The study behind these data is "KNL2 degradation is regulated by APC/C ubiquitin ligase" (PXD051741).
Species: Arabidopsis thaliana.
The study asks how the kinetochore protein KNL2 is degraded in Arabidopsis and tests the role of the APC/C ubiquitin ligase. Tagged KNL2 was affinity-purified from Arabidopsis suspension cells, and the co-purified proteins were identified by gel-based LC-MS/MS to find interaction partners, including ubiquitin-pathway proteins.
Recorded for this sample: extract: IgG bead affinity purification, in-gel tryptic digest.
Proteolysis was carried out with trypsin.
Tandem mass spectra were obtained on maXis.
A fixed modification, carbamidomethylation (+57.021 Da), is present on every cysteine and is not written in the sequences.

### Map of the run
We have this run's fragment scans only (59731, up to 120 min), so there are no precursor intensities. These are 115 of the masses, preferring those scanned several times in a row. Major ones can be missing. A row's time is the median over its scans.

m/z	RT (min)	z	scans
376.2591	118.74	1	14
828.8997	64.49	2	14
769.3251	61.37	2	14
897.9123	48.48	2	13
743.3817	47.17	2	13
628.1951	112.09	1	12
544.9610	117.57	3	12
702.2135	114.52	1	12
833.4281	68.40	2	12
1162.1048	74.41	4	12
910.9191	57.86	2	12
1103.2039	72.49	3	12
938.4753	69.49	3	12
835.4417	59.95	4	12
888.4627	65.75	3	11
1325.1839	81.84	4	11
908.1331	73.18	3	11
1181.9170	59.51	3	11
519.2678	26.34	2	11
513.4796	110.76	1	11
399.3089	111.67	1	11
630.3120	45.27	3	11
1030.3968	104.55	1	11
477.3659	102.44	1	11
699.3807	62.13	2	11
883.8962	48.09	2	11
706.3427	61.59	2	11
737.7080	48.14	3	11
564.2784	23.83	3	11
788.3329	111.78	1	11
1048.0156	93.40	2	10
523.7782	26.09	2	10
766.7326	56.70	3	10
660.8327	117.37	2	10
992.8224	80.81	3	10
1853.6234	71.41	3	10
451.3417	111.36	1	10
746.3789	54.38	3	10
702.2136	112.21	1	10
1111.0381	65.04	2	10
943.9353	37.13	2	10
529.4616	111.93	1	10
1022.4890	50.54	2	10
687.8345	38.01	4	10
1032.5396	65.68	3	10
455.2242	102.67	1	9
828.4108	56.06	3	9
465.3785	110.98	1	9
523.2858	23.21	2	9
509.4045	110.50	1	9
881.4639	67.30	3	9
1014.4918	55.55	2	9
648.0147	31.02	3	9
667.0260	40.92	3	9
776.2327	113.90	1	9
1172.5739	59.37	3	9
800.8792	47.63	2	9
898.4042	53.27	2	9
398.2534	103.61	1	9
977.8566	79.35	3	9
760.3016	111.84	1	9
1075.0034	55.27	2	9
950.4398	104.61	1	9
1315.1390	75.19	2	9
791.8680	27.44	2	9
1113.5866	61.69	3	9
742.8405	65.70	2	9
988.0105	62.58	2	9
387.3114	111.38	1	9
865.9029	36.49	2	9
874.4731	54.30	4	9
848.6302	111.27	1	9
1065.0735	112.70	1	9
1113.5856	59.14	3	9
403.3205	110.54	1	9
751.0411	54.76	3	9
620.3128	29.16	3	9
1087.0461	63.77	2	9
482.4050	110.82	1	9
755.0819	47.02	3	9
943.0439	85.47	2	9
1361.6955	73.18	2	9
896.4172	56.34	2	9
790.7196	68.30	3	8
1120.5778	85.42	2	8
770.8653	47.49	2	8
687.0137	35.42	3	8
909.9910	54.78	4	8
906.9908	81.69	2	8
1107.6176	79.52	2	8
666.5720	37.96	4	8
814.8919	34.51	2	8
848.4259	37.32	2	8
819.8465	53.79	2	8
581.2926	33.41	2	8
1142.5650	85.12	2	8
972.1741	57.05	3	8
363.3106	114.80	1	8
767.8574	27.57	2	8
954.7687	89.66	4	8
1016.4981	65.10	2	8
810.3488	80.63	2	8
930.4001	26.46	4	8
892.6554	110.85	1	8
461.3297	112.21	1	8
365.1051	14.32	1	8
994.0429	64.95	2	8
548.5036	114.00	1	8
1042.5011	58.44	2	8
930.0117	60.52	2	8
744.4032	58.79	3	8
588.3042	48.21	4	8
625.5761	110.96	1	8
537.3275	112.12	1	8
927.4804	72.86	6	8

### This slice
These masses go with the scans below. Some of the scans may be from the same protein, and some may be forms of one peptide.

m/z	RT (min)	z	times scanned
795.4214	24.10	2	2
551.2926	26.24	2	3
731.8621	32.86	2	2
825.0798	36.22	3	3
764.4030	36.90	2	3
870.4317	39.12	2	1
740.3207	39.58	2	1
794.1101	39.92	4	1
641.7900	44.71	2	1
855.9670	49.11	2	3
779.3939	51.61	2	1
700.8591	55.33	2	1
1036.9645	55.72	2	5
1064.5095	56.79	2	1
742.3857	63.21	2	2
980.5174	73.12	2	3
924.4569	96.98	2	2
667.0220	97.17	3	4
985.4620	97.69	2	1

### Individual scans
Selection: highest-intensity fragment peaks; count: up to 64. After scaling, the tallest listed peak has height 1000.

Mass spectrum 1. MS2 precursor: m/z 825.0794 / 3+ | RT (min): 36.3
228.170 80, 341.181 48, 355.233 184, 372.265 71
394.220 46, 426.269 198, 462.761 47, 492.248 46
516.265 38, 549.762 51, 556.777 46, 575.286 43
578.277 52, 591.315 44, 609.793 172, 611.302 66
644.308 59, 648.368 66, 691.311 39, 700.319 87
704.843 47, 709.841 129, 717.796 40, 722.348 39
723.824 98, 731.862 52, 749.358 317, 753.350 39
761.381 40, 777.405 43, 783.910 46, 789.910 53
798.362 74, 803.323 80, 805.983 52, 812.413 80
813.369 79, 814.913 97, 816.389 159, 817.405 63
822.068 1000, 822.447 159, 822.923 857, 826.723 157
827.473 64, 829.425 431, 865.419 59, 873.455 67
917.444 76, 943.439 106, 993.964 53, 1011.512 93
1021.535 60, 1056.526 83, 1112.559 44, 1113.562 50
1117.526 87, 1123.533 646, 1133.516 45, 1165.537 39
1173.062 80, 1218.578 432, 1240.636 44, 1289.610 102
Likeliest peptide: KVPASNFESSSVQTSFEFEKPK (strong, 90%)
Source protein: Protein IQ-DOMAIN 31 (IQD31, Q8L4D8)
Marked peaks: 372.265 -> y3, 648.368 -> y5, 777.405 -> y6, 1011.512 -> y8, 1112.559 -> y9, 556.777 -> y9(2+), 1240.636 -> y10, 865.419 -> y15(2+), 1123.533 -> y20(2+), 749.358 -> y20(3+), 1173.062 -> y21(2+), 228.170 -> b2, 873.455 -> b8, 731.862 -> b14(2+), 355.233 -> y3-NH3, 943.439 -> b9-NH3, 1117.526 -> b11-NH3, 1113.562 -> y9+i

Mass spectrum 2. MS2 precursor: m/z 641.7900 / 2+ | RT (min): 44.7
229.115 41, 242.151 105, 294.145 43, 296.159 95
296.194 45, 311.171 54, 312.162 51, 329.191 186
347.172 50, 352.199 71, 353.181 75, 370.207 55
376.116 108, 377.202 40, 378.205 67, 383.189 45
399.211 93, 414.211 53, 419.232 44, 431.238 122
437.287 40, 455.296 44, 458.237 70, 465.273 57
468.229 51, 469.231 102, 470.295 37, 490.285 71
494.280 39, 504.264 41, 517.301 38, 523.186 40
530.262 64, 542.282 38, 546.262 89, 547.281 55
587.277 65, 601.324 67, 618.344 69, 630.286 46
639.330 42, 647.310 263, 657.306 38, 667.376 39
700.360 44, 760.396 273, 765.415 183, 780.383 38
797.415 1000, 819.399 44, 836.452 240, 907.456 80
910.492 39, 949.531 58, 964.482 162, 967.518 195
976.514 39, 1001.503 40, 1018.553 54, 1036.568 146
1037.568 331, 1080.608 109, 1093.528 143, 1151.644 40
Likeliest peptide: (ac)-M(ox)EGFLTDQQR (very strong, 99%)
Source protein: MA3 DOMAIN-CONTAINING TRANSLATION REGULATORY FACTOR 3 (MRF3, Q8W4Q4)
Marked peaks: 431.238 -> y3, 546.262 -> y4, 647.310 -> y5, 760.396 -> y6, 907.456 -> y7, 964.482 -> y8, 1093.528 -> y9, 376.116 -> b3, 523.186 -> b4, 414.211 -> y3-NH3, 630.286 -> y5-NH3, 419.232 -> GFLT internal

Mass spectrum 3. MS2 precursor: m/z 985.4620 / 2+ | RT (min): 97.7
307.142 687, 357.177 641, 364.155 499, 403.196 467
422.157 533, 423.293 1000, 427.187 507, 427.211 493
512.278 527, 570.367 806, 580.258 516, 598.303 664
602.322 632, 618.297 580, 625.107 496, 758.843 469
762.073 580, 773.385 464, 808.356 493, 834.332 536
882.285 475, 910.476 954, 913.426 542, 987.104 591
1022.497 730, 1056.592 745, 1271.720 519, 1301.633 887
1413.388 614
Likeliest peptide: none found

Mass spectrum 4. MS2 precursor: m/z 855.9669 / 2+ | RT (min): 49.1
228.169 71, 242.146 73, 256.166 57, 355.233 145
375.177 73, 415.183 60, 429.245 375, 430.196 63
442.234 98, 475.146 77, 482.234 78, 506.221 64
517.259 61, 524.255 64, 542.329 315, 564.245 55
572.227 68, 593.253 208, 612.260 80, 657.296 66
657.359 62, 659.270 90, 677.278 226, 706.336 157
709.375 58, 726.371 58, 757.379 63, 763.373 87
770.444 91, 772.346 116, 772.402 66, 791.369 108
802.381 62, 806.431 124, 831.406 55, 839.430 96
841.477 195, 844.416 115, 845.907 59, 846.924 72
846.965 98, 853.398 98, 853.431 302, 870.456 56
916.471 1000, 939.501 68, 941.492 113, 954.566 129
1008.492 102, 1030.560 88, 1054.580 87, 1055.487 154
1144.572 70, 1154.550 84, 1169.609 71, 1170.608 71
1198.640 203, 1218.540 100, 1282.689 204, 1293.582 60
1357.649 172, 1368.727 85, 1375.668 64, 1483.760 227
Likeliest peptide: VKDGLEDLALDIPNAK (very strong, 99%)
Source protein: MA3 DOMAIN-CONTAINING TRANSLATION REGULATORY FACTOR 3 (MRF3, Q8W4Q4)
Marked peaks: 429.245 -> y4, 542.329 -> y5, 657.359 -> y6, 770.444 -> y7, 841.477 -> y8, 954.566 -> y9, 1198.640 -> y11, 1368.727 -> y13, 1483.760 -> y14, 806.431 -> y15(2+), 228.169 -> b2, 757.379 -> b7, 870.456 -> b8, 941.492 -> b9, 1054.580 -> b10, 1169.609 -> b11, 1282.689 -> b12, 853.431 -> b8-NH3, 846.965 -> precursor-H2O(2+), 415.183 -> DGLE internal, 1170.608 -> b11+i

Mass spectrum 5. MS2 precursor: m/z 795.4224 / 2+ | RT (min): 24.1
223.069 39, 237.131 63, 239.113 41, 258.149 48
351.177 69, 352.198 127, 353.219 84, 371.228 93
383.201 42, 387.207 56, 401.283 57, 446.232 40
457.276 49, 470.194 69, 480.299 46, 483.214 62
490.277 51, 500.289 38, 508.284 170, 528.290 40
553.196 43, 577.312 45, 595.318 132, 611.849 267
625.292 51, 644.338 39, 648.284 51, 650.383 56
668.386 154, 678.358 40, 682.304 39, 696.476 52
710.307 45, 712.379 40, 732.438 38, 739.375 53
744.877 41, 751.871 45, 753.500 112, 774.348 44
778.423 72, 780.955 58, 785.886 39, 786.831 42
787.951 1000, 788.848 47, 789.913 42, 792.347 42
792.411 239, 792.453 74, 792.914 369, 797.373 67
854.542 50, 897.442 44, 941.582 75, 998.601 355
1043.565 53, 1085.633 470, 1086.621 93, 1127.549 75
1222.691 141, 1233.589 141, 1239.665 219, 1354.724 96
Likeliest peptide: VHNPVVESSIQPQR (strong, 90%)
Source protein: Protein IQ-DOMAIN 31 (IQD31, Q8L4D8)
Marked peaks: 528.290 -> y4, 1043.565 -> y9, 1239.665 -> y11, 237.131 -> b2, 351.177 -> b3, 644.338 -> b12(2+), 383.201 -> y3-NH3

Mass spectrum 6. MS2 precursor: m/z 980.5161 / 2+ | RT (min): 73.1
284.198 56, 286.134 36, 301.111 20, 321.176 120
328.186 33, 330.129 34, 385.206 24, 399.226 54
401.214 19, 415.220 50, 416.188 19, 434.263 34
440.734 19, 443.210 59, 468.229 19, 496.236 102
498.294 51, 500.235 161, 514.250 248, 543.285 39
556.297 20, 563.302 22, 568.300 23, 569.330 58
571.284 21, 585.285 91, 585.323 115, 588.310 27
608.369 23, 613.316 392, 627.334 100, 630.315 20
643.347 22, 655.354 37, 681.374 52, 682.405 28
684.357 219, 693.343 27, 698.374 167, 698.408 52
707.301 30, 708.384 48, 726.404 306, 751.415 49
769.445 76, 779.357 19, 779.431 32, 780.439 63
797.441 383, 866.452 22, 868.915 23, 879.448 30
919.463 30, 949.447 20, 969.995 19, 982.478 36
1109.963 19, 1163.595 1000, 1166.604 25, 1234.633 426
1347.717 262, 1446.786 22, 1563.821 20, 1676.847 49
Likeliest peptide: AVIDDVLAPFNLEEISSK (very strong, 99%)
Source protein: MA3 DOMAIN-CONTAINING TRANSLATION REGULATORY FACTOR 3 (MRF3, Q8W4Q4)
Marked peaks: 321.176 -> y3, 434.263 -> y4, 563.302 -> y5, 919.463 -> y8, 1163.595 -> y10, 1234.633 -> y11, 1347.717 -> y12, 1446.786 -> y13, 1676.847 -> y15, 284.198 -> b3, 399.226 -> b4, 514.250 -> b5, 613.316 -> b6, 726.404 -> b7, 797.441 -> b8, 496.236 -> b5-H2O, 708.384 -> b7-H2O, 779.431 -> b8-H2O, 585.323 -> a6, 698.408 -> a7, 769.445 -> a8, 328.186 -> VID internal, 330.129 -> DDV internal

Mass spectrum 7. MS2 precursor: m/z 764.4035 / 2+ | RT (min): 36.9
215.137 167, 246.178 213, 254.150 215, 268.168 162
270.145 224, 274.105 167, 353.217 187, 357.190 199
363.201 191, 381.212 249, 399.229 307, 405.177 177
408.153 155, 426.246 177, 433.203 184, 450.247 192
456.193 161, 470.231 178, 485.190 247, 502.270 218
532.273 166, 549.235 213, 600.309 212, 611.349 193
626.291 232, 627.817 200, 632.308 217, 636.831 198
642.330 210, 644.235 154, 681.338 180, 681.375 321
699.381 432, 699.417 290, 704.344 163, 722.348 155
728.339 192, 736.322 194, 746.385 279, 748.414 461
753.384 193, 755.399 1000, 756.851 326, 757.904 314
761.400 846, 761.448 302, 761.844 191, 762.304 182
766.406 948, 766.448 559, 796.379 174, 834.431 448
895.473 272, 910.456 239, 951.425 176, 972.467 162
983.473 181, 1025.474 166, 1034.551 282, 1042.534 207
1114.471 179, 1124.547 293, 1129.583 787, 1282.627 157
Likeliest peptide: ELGVSFFHHEVVK (very strong, 99%)
Source protein: MA3 DOMAIN-CONTAINING TRANSLATION REGULATORY FACTOR 3 (MRF3, Q8W4Q4) (or a close relative)
Marked peaks: 246.178 -> y2, 611.349 -> y5, 748.414 -> y6, 895.473 -> y7, 1042.534 -> y8, 1129.583 -> y9, 399.229 -> b4, 1282.627 -> b11, 381.212 -> b4-H2O, 215.137 -> a2, 755.399 -> precursor-H2O(2+)

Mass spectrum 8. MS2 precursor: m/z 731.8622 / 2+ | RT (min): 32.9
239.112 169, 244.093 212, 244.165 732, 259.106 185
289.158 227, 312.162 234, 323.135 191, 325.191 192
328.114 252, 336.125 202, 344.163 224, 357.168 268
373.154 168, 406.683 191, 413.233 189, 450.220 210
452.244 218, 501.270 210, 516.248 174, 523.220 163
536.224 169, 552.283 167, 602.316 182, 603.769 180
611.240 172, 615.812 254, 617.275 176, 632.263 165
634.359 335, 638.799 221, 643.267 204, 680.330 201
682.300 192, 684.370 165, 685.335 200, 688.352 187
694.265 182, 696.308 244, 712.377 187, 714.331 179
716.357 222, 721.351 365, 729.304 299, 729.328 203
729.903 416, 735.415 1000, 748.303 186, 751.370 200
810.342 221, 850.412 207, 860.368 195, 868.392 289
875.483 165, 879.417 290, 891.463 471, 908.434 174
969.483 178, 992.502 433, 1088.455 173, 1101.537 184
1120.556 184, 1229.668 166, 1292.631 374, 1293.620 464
Likeliest peptide: AVGDQTEQNYLPK (very strong, 99%)
Source protein: Peptidyl-prolyl cis-trans isomerase PASTICCINO1 (PAS1, Q7DMA9)
Marked peaks: 244.165 -> y2, 634.359 -> y5, 891.463 -> y7, 992.502 -> y8, 1120.556 -> y9, 1292.631 -> y11, 552.283 -> y9-NH3(2+), 1088.455 -> b10-H2O

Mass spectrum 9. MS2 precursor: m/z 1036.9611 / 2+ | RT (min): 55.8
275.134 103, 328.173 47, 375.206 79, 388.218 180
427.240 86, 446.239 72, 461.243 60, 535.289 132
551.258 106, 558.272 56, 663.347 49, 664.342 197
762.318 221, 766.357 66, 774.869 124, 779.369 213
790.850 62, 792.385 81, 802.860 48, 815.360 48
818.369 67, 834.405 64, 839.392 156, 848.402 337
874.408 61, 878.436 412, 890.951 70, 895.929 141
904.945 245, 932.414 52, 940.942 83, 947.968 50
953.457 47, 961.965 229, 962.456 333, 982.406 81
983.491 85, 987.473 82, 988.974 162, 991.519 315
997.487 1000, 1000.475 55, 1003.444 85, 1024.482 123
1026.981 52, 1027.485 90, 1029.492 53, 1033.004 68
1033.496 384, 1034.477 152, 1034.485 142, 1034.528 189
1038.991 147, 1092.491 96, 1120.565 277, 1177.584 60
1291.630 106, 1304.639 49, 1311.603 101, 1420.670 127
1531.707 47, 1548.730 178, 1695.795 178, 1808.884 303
Likeliest peptide: AVSGGWLDASFGYPSGECGR (weak, 60%) / other (weak, 40%)
Source protein: MA3 DOMAIN-CONTAINING TRANSLATION REGULATORY FACTOR 3 (MRF3, Q8W4Q4), if the peptide is right
Marked peaks: 762.318 -> y7, 982.406 -> y9, 558.272 -> b6, 1311.603 -> b13, 839.392 -> b9-H2O

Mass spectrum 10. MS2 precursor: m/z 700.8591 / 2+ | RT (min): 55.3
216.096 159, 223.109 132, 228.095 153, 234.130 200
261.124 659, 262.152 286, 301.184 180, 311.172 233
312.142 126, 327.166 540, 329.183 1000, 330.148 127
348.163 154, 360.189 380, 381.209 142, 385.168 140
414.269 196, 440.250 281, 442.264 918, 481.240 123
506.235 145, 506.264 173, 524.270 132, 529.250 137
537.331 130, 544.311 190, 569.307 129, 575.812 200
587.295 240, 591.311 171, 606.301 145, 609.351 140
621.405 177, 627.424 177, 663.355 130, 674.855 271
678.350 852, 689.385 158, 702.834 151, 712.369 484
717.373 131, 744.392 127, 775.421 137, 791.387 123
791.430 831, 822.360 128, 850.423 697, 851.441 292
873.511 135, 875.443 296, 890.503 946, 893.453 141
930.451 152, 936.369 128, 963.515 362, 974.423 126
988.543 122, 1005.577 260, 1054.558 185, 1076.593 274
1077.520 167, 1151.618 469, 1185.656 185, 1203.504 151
Likeliest peptide: YSPYVLATDMLK (strong, 90%)
Source protein: Protein KAKU4 (KAKU4, Q949W6)
Marked peaks: 506.264 -> y4, 678.350 -> y6, 791.430 -> y7, 890.503 -> y8, 575.812 -> y10(2+), 330.148 -> b3-H2O, 223.109 -> a2

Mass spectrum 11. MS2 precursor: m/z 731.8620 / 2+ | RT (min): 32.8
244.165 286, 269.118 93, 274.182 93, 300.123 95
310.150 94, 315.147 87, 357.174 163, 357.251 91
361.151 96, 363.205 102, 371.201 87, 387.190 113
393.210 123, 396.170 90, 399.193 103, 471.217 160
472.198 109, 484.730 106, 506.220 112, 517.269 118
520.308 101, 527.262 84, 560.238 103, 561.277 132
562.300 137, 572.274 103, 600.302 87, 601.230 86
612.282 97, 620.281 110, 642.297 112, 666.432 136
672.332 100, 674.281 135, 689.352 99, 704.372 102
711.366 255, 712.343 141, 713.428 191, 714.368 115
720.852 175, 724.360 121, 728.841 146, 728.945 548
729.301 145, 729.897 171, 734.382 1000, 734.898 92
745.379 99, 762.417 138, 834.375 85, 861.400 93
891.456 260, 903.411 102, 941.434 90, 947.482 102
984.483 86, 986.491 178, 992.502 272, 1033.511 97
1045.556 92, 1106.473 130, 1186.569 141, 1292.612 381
Same precursor as scan 8 and at about the same time. Shared peaks include scan 8's y2, y7, y8 and y11.
Likeliest peptide: AVGDQTEQNYLPK (very strong, 99%)
Source protein: Peptidyl-prolyl cis-trans isomerase PASTICCINO1 (PAS1, Q7DMA9)
Marked peaks: 244.165 -> y2, 357.251 -> y3, 520.308 -> y4, 762.417 -> y6, 891.456 -> y7, 992.502 -> y8, 1292.612 -> y11, 471.217 -> b5, 572.274 -> b6, 1106.473 -> b10, 745.379 -> y6-NH3

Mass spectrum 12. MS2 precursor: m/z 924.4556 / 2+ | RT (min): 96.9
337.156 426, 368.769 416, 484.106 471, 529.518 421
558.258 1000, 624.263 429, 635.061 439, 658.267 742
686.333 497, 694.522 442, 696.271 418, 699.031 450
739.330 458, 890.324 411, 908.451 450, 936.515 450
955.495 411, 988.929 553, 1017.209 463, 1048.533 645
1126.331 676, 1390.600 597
Likeliest peptide: TDNQVKNYWNTHLSK (weak, 60%) / other (weak, 40%)
Source protein: Transcription factor WER (WER, Q9SEI0) (or a close relative), if the peptide is right
Marked peaks: 1048.533 -> y8, 558.258 -> b5, 686.333 -> b6

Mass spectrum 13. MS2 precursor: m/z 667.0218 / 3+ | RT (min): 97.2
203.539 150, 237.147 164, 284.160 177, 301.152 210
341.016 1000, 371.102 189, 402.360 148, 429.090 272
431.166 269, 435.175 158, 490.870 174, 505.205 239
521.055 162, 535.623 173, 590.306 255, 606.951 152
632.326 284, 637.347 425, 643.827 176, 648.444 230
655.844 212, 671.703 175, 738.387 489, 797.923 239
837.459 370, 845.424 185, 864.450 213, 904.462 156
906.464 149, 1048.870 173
Likeliest peptide: none found

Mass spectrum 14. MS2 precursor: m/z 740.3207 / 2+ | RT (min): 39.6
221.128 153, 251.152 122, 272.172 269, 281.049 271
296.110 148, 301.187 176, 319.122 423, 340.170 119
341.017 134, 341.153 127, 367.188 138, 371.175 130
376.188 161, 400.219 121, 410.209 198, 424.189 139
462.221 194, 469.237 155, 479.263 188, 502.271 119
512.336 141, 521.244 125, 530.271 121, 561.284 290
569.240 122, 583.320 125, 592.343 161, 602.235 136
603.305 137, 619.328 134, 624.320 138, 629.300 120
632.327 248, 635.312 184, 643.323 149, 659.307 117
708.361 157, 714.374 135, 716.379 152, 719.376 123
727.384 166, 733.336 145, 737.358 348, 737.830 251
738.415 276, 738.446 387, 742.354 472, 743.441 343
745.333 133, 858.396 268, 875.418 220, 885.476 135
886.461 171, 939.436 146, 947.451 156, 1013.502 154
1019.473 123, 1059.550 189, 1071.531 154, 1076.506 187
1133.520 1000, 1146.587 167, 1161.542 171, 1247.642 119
Likeliest peptide: CWGGGSGWAVEDAK (very strong, 99%)
Source protein: MA3 DOMAIN-CONTAINING TRANSLATION REGULATORY FACTOR 3 (MRF3, Q8W4Q4)
Marked peaks: 462.221 -> y4, 561.284 -> y5, 632.327 -> y6, 875.418 -> y8, 1019.473 -> y10, 1076.506 -> y11, 1133.520 -> y12, 858.396 -> y8-NH3, 319.122 -> a2

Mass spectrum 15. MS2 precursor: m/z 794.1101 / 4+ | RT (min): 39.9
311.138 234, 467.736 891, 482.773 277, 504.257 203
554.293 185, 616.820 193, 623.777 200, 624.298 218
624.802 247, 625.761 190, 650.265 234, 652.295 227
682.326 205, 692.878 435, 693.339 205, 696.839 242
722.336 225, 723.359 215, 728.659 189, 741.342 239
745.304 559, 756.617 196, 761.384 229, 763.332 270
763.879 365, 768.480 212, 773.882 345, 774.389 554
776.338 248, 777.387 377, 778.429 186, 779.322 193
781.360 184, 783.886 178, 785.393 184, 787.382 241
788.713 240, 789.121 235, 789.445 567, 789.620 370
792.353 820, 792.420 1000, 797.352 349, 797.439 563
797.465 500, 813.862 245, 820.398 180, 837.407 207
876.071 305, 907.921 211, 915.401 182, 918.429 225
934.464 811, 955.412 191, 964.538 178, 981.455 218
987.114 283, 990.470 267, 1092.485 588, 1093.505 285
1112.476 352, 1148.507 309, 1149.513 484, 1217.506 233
Likeliest peptide: QSSASSTNINPDYHHPSGPFDPNVDSFGAK (strong, 90%)
Source protein: Flowering time control protein FY (FY, Q6NLV4)
Marked peaks: 624.298 -> y6, 723.359 -> y7, 837.407 -> y8, 934.464 -> y9, 467.736 -> y9(2+), 1092.485 -> y20(2+), 728.659 -> y20(3+), 1149.513 -> y21(2+), 876.071 -> y24(3+), 763.332 -> b8, 745.304 -> b8-H2O, 1217.506 -> b23-NH3(2+), 650.265 -> PDYHH internal

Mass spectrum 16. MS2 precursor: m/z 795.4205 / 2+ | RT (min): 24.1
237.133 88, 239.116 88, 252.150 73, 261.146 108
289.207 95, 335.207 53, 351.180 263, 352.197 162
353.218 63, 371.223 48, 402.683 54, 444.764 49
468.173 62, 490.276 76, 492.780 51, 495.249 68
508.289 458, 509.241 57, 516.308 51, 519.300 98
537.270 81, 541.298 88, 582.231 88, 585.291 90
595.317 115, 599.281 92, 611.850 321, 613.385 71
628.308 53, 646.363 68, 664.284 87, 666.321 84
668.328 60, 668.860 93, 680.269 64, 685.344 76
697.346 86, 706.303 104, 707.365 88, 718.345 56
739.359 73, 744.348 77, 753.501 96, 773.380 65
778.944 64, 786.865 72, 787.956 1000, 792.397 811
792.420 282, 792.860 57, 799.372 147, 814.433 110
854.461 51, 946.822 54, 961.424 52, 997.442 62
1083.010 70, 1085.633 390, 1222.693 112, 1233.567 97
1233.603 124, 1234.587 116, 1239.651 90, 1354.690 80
The same precursor as scan 5 and at about the same time. The peaks in common include that scan's b2, b3 and y11.
Likeliest peptide: VHNPVVESSIQPQR (weak, 60%) / other (weak, 40%)
Source protein: Protein IQ-DOMAIN 31 (IQD31, Q8L4D8), if the peptide is right
Marked peaks: 1239.651 -> y11, 237.133 -> b2, 351.180 -> b3, 646.363 -> b6, 668.860 -> y12-NH3(2+)

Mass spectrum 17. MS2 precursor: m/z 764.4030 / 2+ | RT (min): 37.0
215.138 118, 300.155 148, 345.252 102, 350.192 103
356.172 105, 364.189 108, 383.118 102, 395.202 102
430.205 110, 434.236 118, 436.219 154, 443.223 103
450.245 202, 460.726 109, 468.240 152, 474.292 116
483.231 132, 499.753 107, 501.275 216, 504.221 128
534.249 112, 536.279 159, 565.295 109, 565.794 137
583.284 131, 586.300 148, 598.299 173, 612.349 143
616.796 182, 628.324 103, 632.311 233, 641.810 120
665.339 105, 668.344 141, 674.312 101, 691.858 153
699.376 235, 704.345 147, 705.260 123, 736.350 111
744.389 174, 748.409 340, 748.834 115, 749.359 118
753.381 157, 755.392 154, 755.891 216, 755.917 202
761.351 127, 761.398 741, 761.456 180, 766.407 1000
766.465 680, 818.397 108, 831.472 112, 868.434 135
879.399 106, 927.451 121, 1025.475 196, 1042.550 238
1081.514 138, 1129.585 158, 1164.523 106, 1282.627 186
Same precursor as scan 7 and at about the same time. Recurring here: scan 7's b11, y6, y8 and y9.
Likeliest peptide: ELGVSFFHHEVVK (very strong, 99%)
Source protein: MA3 DOMAIN-CONTAINING TRANSLATION REGULATORY FACTOR 3 (MRF3, Q8W4Q4) (or a close relative)
Marked peaks: 345.252 -> y3, 474.292 -> y4, 748.409 -> y6, 1042.550 -> y8, 1129.585 -> y9, 565.295 -> y9(2+), 300.155 -> b3, 1282.627 -> b11, 641.810 -> b11(2+), 468.240 -> b5-H2O, 583.284 -> b10-H2O(2+), 215.138 -> a2, 755.392 -> precursor-H2O(2+), 755.891 -> precursor-NH3(2+), 565.794 -> y9(2+)+i

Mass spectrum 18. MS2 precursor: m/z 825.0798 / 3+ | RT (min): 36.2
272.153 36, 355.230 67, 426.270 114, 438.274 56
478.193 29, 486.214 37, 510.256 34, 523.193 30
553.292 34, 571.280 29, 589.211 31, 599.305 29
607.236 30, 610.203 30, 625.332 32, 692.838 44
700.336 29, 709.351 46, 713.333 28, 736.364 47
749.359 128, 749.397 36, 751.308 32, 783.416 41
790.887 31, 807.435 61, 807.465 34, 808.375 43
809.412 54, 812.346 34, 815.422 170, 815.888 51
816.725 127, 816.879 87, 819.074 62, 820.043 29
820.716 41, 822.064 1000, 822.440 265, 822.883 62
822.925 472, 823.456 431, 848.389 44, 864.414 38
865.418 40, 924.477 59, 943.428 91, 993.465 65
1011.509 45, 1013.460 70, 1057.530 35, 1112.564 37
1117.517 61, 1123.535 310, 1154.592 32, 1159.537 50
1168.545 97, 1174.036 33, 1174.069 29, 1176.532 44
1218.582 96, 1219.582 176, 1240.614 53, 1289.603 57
The same precursor as scan 1 and at about the same time. The peaks in common include scan 1's y8, y9, y10, y15(2+), y20(2+) and y20(3+).
Likeliest peptide: KVPASNFESSSVQTSFEFEKPK (strong, 90%)
Source protein: Protein IQ-DOMAIN 31 (IQD31, Q8L4D8)
Marked peaks: 924.477 -> y7, 1011.509 -> y8, 1112.564 -> y9, 1240.614 -> y10, 865.418 -> y15(2+), 1123.535 -> y20(2+), 749.359 -> y20(3+), 355.230 -> y3-NH3, 1117.517 -> b11-NH3, 819.074 -> precursor-H2O(3+)

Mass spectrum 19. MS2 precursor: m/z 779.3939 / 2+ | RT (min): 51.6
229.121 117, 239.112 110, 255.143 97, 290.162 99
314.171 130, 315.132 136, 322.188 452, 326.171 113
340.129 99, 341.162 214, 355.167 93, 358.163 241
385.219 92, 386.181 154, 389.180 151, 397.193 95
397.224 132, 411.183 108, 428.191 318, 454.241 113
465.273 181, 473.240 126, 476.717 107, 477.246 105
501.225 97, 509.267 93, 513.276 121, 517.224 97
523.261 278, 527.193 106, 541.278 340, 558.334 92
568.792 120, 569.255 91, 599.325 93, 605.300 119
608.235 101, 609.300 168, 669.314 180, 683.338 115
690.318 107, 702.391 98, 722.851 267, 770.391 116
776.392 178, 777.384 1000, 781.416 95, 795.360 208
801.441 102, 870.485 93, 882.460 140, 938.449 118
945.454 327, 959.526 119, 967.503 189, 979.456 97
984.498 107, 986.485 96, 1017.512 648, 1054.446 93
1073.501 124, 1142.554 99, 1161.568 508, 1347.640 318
Likeliest peptide: LPWGSPAANNLDFR (strong, 90%)
Source protein: Protein KAKU4 (KAKU4, Q949W6)
Marked peaks: 322.188 -> y2, 1017.512 -> y9, 1161.568 -> y11, 1347.640 -> y12, 722.851 -> y13(2+), 397.224 -> b3, 454.241 -> b4, 541.278 -> b5, 523.261 -> b5-H2O, 770.391 -> precursor-H2O(2+), 341.162 -> PWG internal, 428.191 -> PWGS internal

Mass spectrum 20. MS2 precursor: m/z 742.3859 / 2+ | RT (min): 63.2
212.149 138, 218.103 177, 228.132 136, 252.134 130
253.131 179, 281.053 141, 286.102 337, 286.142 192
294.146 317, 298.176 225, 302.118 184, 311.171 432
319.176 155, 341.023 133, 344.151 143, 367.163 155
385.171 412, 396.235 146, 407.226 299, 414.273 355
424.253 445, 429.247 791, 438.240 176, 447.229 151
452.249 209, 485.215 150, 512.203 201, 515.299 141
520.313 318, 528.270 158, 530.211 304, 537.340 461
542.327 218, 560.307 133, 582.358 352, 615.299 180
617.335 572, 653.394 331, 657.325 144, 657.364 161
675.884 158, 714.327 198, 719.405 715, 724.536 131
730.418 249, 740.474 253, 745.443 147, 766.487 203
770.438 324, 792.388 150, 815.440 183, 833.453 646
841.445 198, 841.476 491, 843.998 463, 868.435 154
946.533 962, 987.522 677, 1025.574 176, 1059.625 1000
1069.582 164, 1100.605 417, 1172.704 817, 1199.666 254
Compared with scan 4, the neutral mass is about 227.16 Da lighter. Recurring here: scan 4's y4, y5, y6, y7 and y8. Moved by the same mass: scan 4's b7 to 530.211 (b5 here), b9 to 714.327 (b7 here).
Likeliest peptide: DGLEDLALDIPNAK (very strong, 99%)
Source protein: MA3 DOMAIN-CONTAINING TRANSLATION REGULATORY FACTOR 3 (MRF3, Q8W4Q4)
Marked peaks: 429.247 -> y4, 542.327 -> y5, 657.364 -> y6, 770.438 -> y7, 841.476 -> y8, 1069.582 -> y10, 286.142 -> b3, 530.211 -> b5, 714.327 -> b7, 512.203 -> b5-H2O

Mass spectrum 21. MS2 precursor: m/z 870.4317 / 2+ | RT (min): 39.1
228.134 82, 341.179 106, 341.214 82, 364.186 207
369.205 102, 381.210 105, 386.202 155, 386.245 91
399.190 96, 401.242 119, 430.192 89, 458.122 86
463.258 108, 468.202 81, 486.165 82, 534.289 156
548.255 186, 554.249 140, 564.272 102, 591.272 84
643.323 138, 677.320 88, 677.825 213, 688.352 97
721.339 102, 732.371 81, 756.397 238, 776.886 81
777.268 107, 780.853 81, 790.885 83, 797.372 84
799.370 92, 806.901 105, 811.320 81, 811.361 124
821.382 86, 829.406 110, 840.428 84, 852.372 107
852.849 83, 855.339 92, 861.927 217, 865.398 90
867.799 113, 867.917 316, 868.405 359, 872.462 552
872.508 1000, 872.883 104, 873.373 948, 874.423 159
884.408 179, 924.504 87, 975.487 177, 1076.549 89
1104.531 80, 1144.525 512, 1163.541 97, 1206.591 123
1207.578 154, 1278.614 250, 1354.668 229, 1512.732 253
Likeliest peptide: VQGTPLPYSAGNFSSSK (strong, 90%)
Source protein: Protein KAKU4 (KAKU4, Q949W6)
Marked peaks: 797.372 -> y8, 399.190 -> y8(2+), 884.408 -> y9, 1144.525 -> y11, 1354.668 -> y13, 677.825 -> y13(2+), 1512.732 -> y15, 228.134 -> b2, 386.202 -> b4, 861.927 -> precursor-NH3(2+)

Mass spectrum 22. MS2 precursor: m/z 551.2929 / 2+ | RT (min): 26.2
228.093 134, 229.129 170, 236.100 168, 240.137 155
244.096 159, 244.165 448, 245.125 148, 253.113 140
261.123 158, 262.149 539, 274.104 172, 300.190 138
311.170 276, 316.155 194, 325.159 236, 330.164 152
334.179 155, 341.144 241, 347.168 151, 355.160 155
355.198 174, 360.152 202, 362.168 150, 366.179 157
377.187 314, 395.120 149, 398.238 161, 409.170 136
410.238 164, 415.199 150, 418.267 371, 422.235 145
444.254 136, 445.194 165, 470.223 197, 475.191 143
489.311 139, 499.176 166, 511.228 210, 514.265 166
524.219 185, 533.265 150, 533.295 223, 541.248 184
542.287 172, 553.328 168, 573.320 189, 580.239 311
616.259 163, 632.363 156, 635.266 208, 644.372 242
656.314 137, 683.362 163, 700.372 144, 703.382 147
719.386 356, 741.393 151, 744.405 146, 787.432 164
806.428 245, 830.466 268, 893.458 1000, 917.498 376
Likeliest peptide: SPSSVASLEPK (very strong, 99%)
Source protein: Protein KAKU4 (KAKU4, Q949W6)
Marked peaks: 244.165 -> y2, 573.320 -> y5, 644.372 -> y6, 830.466 -> y8, 917.498 -> y9, 355.198 -> y3-H2O, 341.144 -> b4-H2O, 542.287 -> precursor-H2O(2+)

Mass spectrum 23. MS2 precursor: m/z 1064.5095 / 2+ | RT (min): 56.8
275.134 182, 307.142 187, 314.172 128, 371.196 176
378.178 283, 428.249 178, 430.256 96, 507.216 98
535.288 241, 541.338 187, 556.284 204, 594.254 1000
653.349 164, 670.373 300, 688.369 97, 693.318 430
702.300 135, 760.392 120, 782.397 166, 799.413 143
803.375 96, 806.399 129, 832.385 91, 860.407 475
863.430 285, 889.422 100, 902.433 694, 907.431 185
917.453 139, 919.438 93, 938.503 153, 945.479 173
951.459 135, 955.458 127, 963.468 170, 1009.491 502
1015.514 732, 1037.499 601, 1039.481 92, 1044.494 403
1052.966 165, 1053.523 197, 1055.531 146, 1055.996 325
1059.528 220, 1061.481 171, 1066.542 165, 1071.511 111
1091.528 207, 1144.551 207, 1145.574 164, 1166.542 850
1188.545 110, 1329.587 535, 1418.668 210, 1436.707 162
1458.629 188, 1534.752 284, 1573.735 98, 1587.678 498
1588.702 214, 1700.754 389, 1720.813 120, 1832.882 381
Likeliest peptide: ISNLLEEYESSGLVSEACK (very strong, 99%)
Source protein: MA3 DOMAIN-CONTAINING TRANSLATION REGULATORY FACTOR 3 (MRF3, Q8W4Q4)
Marked peaks: 307.142 -> y2, 378.178 -> y3, 507.216 -> y4, 594.254 -> y5, 693.318 -> y6, 806.399 -> y7, 863.430 -> y8, 1037.499 -> y10, 1166.542 -> y11, 1329.587 -> y12, 1458.629 -> y13, 1587.678 -> y14, 1700.754 -> y15, 907.431 -> y16(2+), 428.249 -> b4, 541.338 -> b5, 670.373 -> b6, 799.413 -> b7, 1091.528 -> b9, 1534.752 -> b14, 955.458 -> y17-H2O(2+), 653.349 -> b6-NH3, 782.397 -> b7-NH3, 1418.668 -> b13-NH3, 1055.996 -> precursor-NH3(2+)

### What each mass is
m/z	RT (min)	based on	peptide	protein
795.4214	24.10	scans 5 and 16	VHNPVVESSIQPQR	IQD31
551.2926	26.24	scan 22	SPSSVASLEPK	KAKU4
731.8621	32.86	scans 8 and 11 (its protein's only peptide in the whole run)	AVGDQTEQNYLPK	PAS1 (rests on one peptide)
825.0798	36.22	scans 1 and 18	KVPASNFESSSVQTSFEFEKPK	IQD31
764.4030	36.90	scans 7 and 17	ELGVSFFHHEVVK	MRF3 (or a close relative)
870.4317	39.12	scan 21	VQGTPLPYSAGNFSSSK	KAKU4
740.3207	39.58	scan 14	CWGGGSGWAVEDAK	MRF3
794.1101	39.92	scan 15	QSSASSTNINPDYHHPSGPFDPNVDSFGAK	FY
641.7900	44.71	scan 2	(ac)-M(ox)EGFLTDQQR	MRF3
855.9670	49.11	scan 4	VKDGLEDLALDIPNAK	MRF3
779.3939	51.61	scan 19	LPWGSPAANNLDFR	KAKU4
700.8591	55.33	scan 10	YSPYVLATDMLK	KAKU4
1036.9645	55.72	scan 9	AVSGGWLDASFGYPSGECGR (uncertain)	MRF3, if the peptide is right
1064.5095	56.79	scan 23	ISNLLEEYESSGLVSEACK	MRF3
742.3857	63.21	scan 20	DGLEDLALDIPNAK	MRF3
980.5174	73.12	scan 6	AVIDDVLAPFNLEEISSK	MRF3
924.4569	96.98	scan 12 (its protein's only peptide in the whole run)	TDNQVKNYWNTHLSK (uncertain)	WER (or a close relative), if the peptide is right (rests on one peptide)
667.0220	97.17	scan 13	unknown	-
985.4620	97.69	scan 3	unknown	-

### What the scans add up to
- Scans 1, 5 and 18: 2 peptides of Protein IQ-DOMAIN 31 (IQD31, Q8L4D8). These scans cover residues 288-309 and 342-355 of its 587 residues. Scan 16 may belong here too.
- Scans 2, 4, 6, 7, 14, 17, 20 and 23: 7 peptides of MA3 DOMAIN-CONTAINING TRANSLATION REGULATORY FACTOR 3 (MRF3, Q8W4Q4). These scans cover residues 1-10, 307-319, 519-536, 566-579, 582-600 and 656-671 of its 702 residues. 1 of the peptides could also come from a close relative. Scan 9 may belong here too.
- Scans 10, 19, 21 and 22: 4 peptides of Protein KAKU4 (KAKU4, Q949W6). These scans cover residues 225-238, 245-261 and 292-314 of its 485 residues.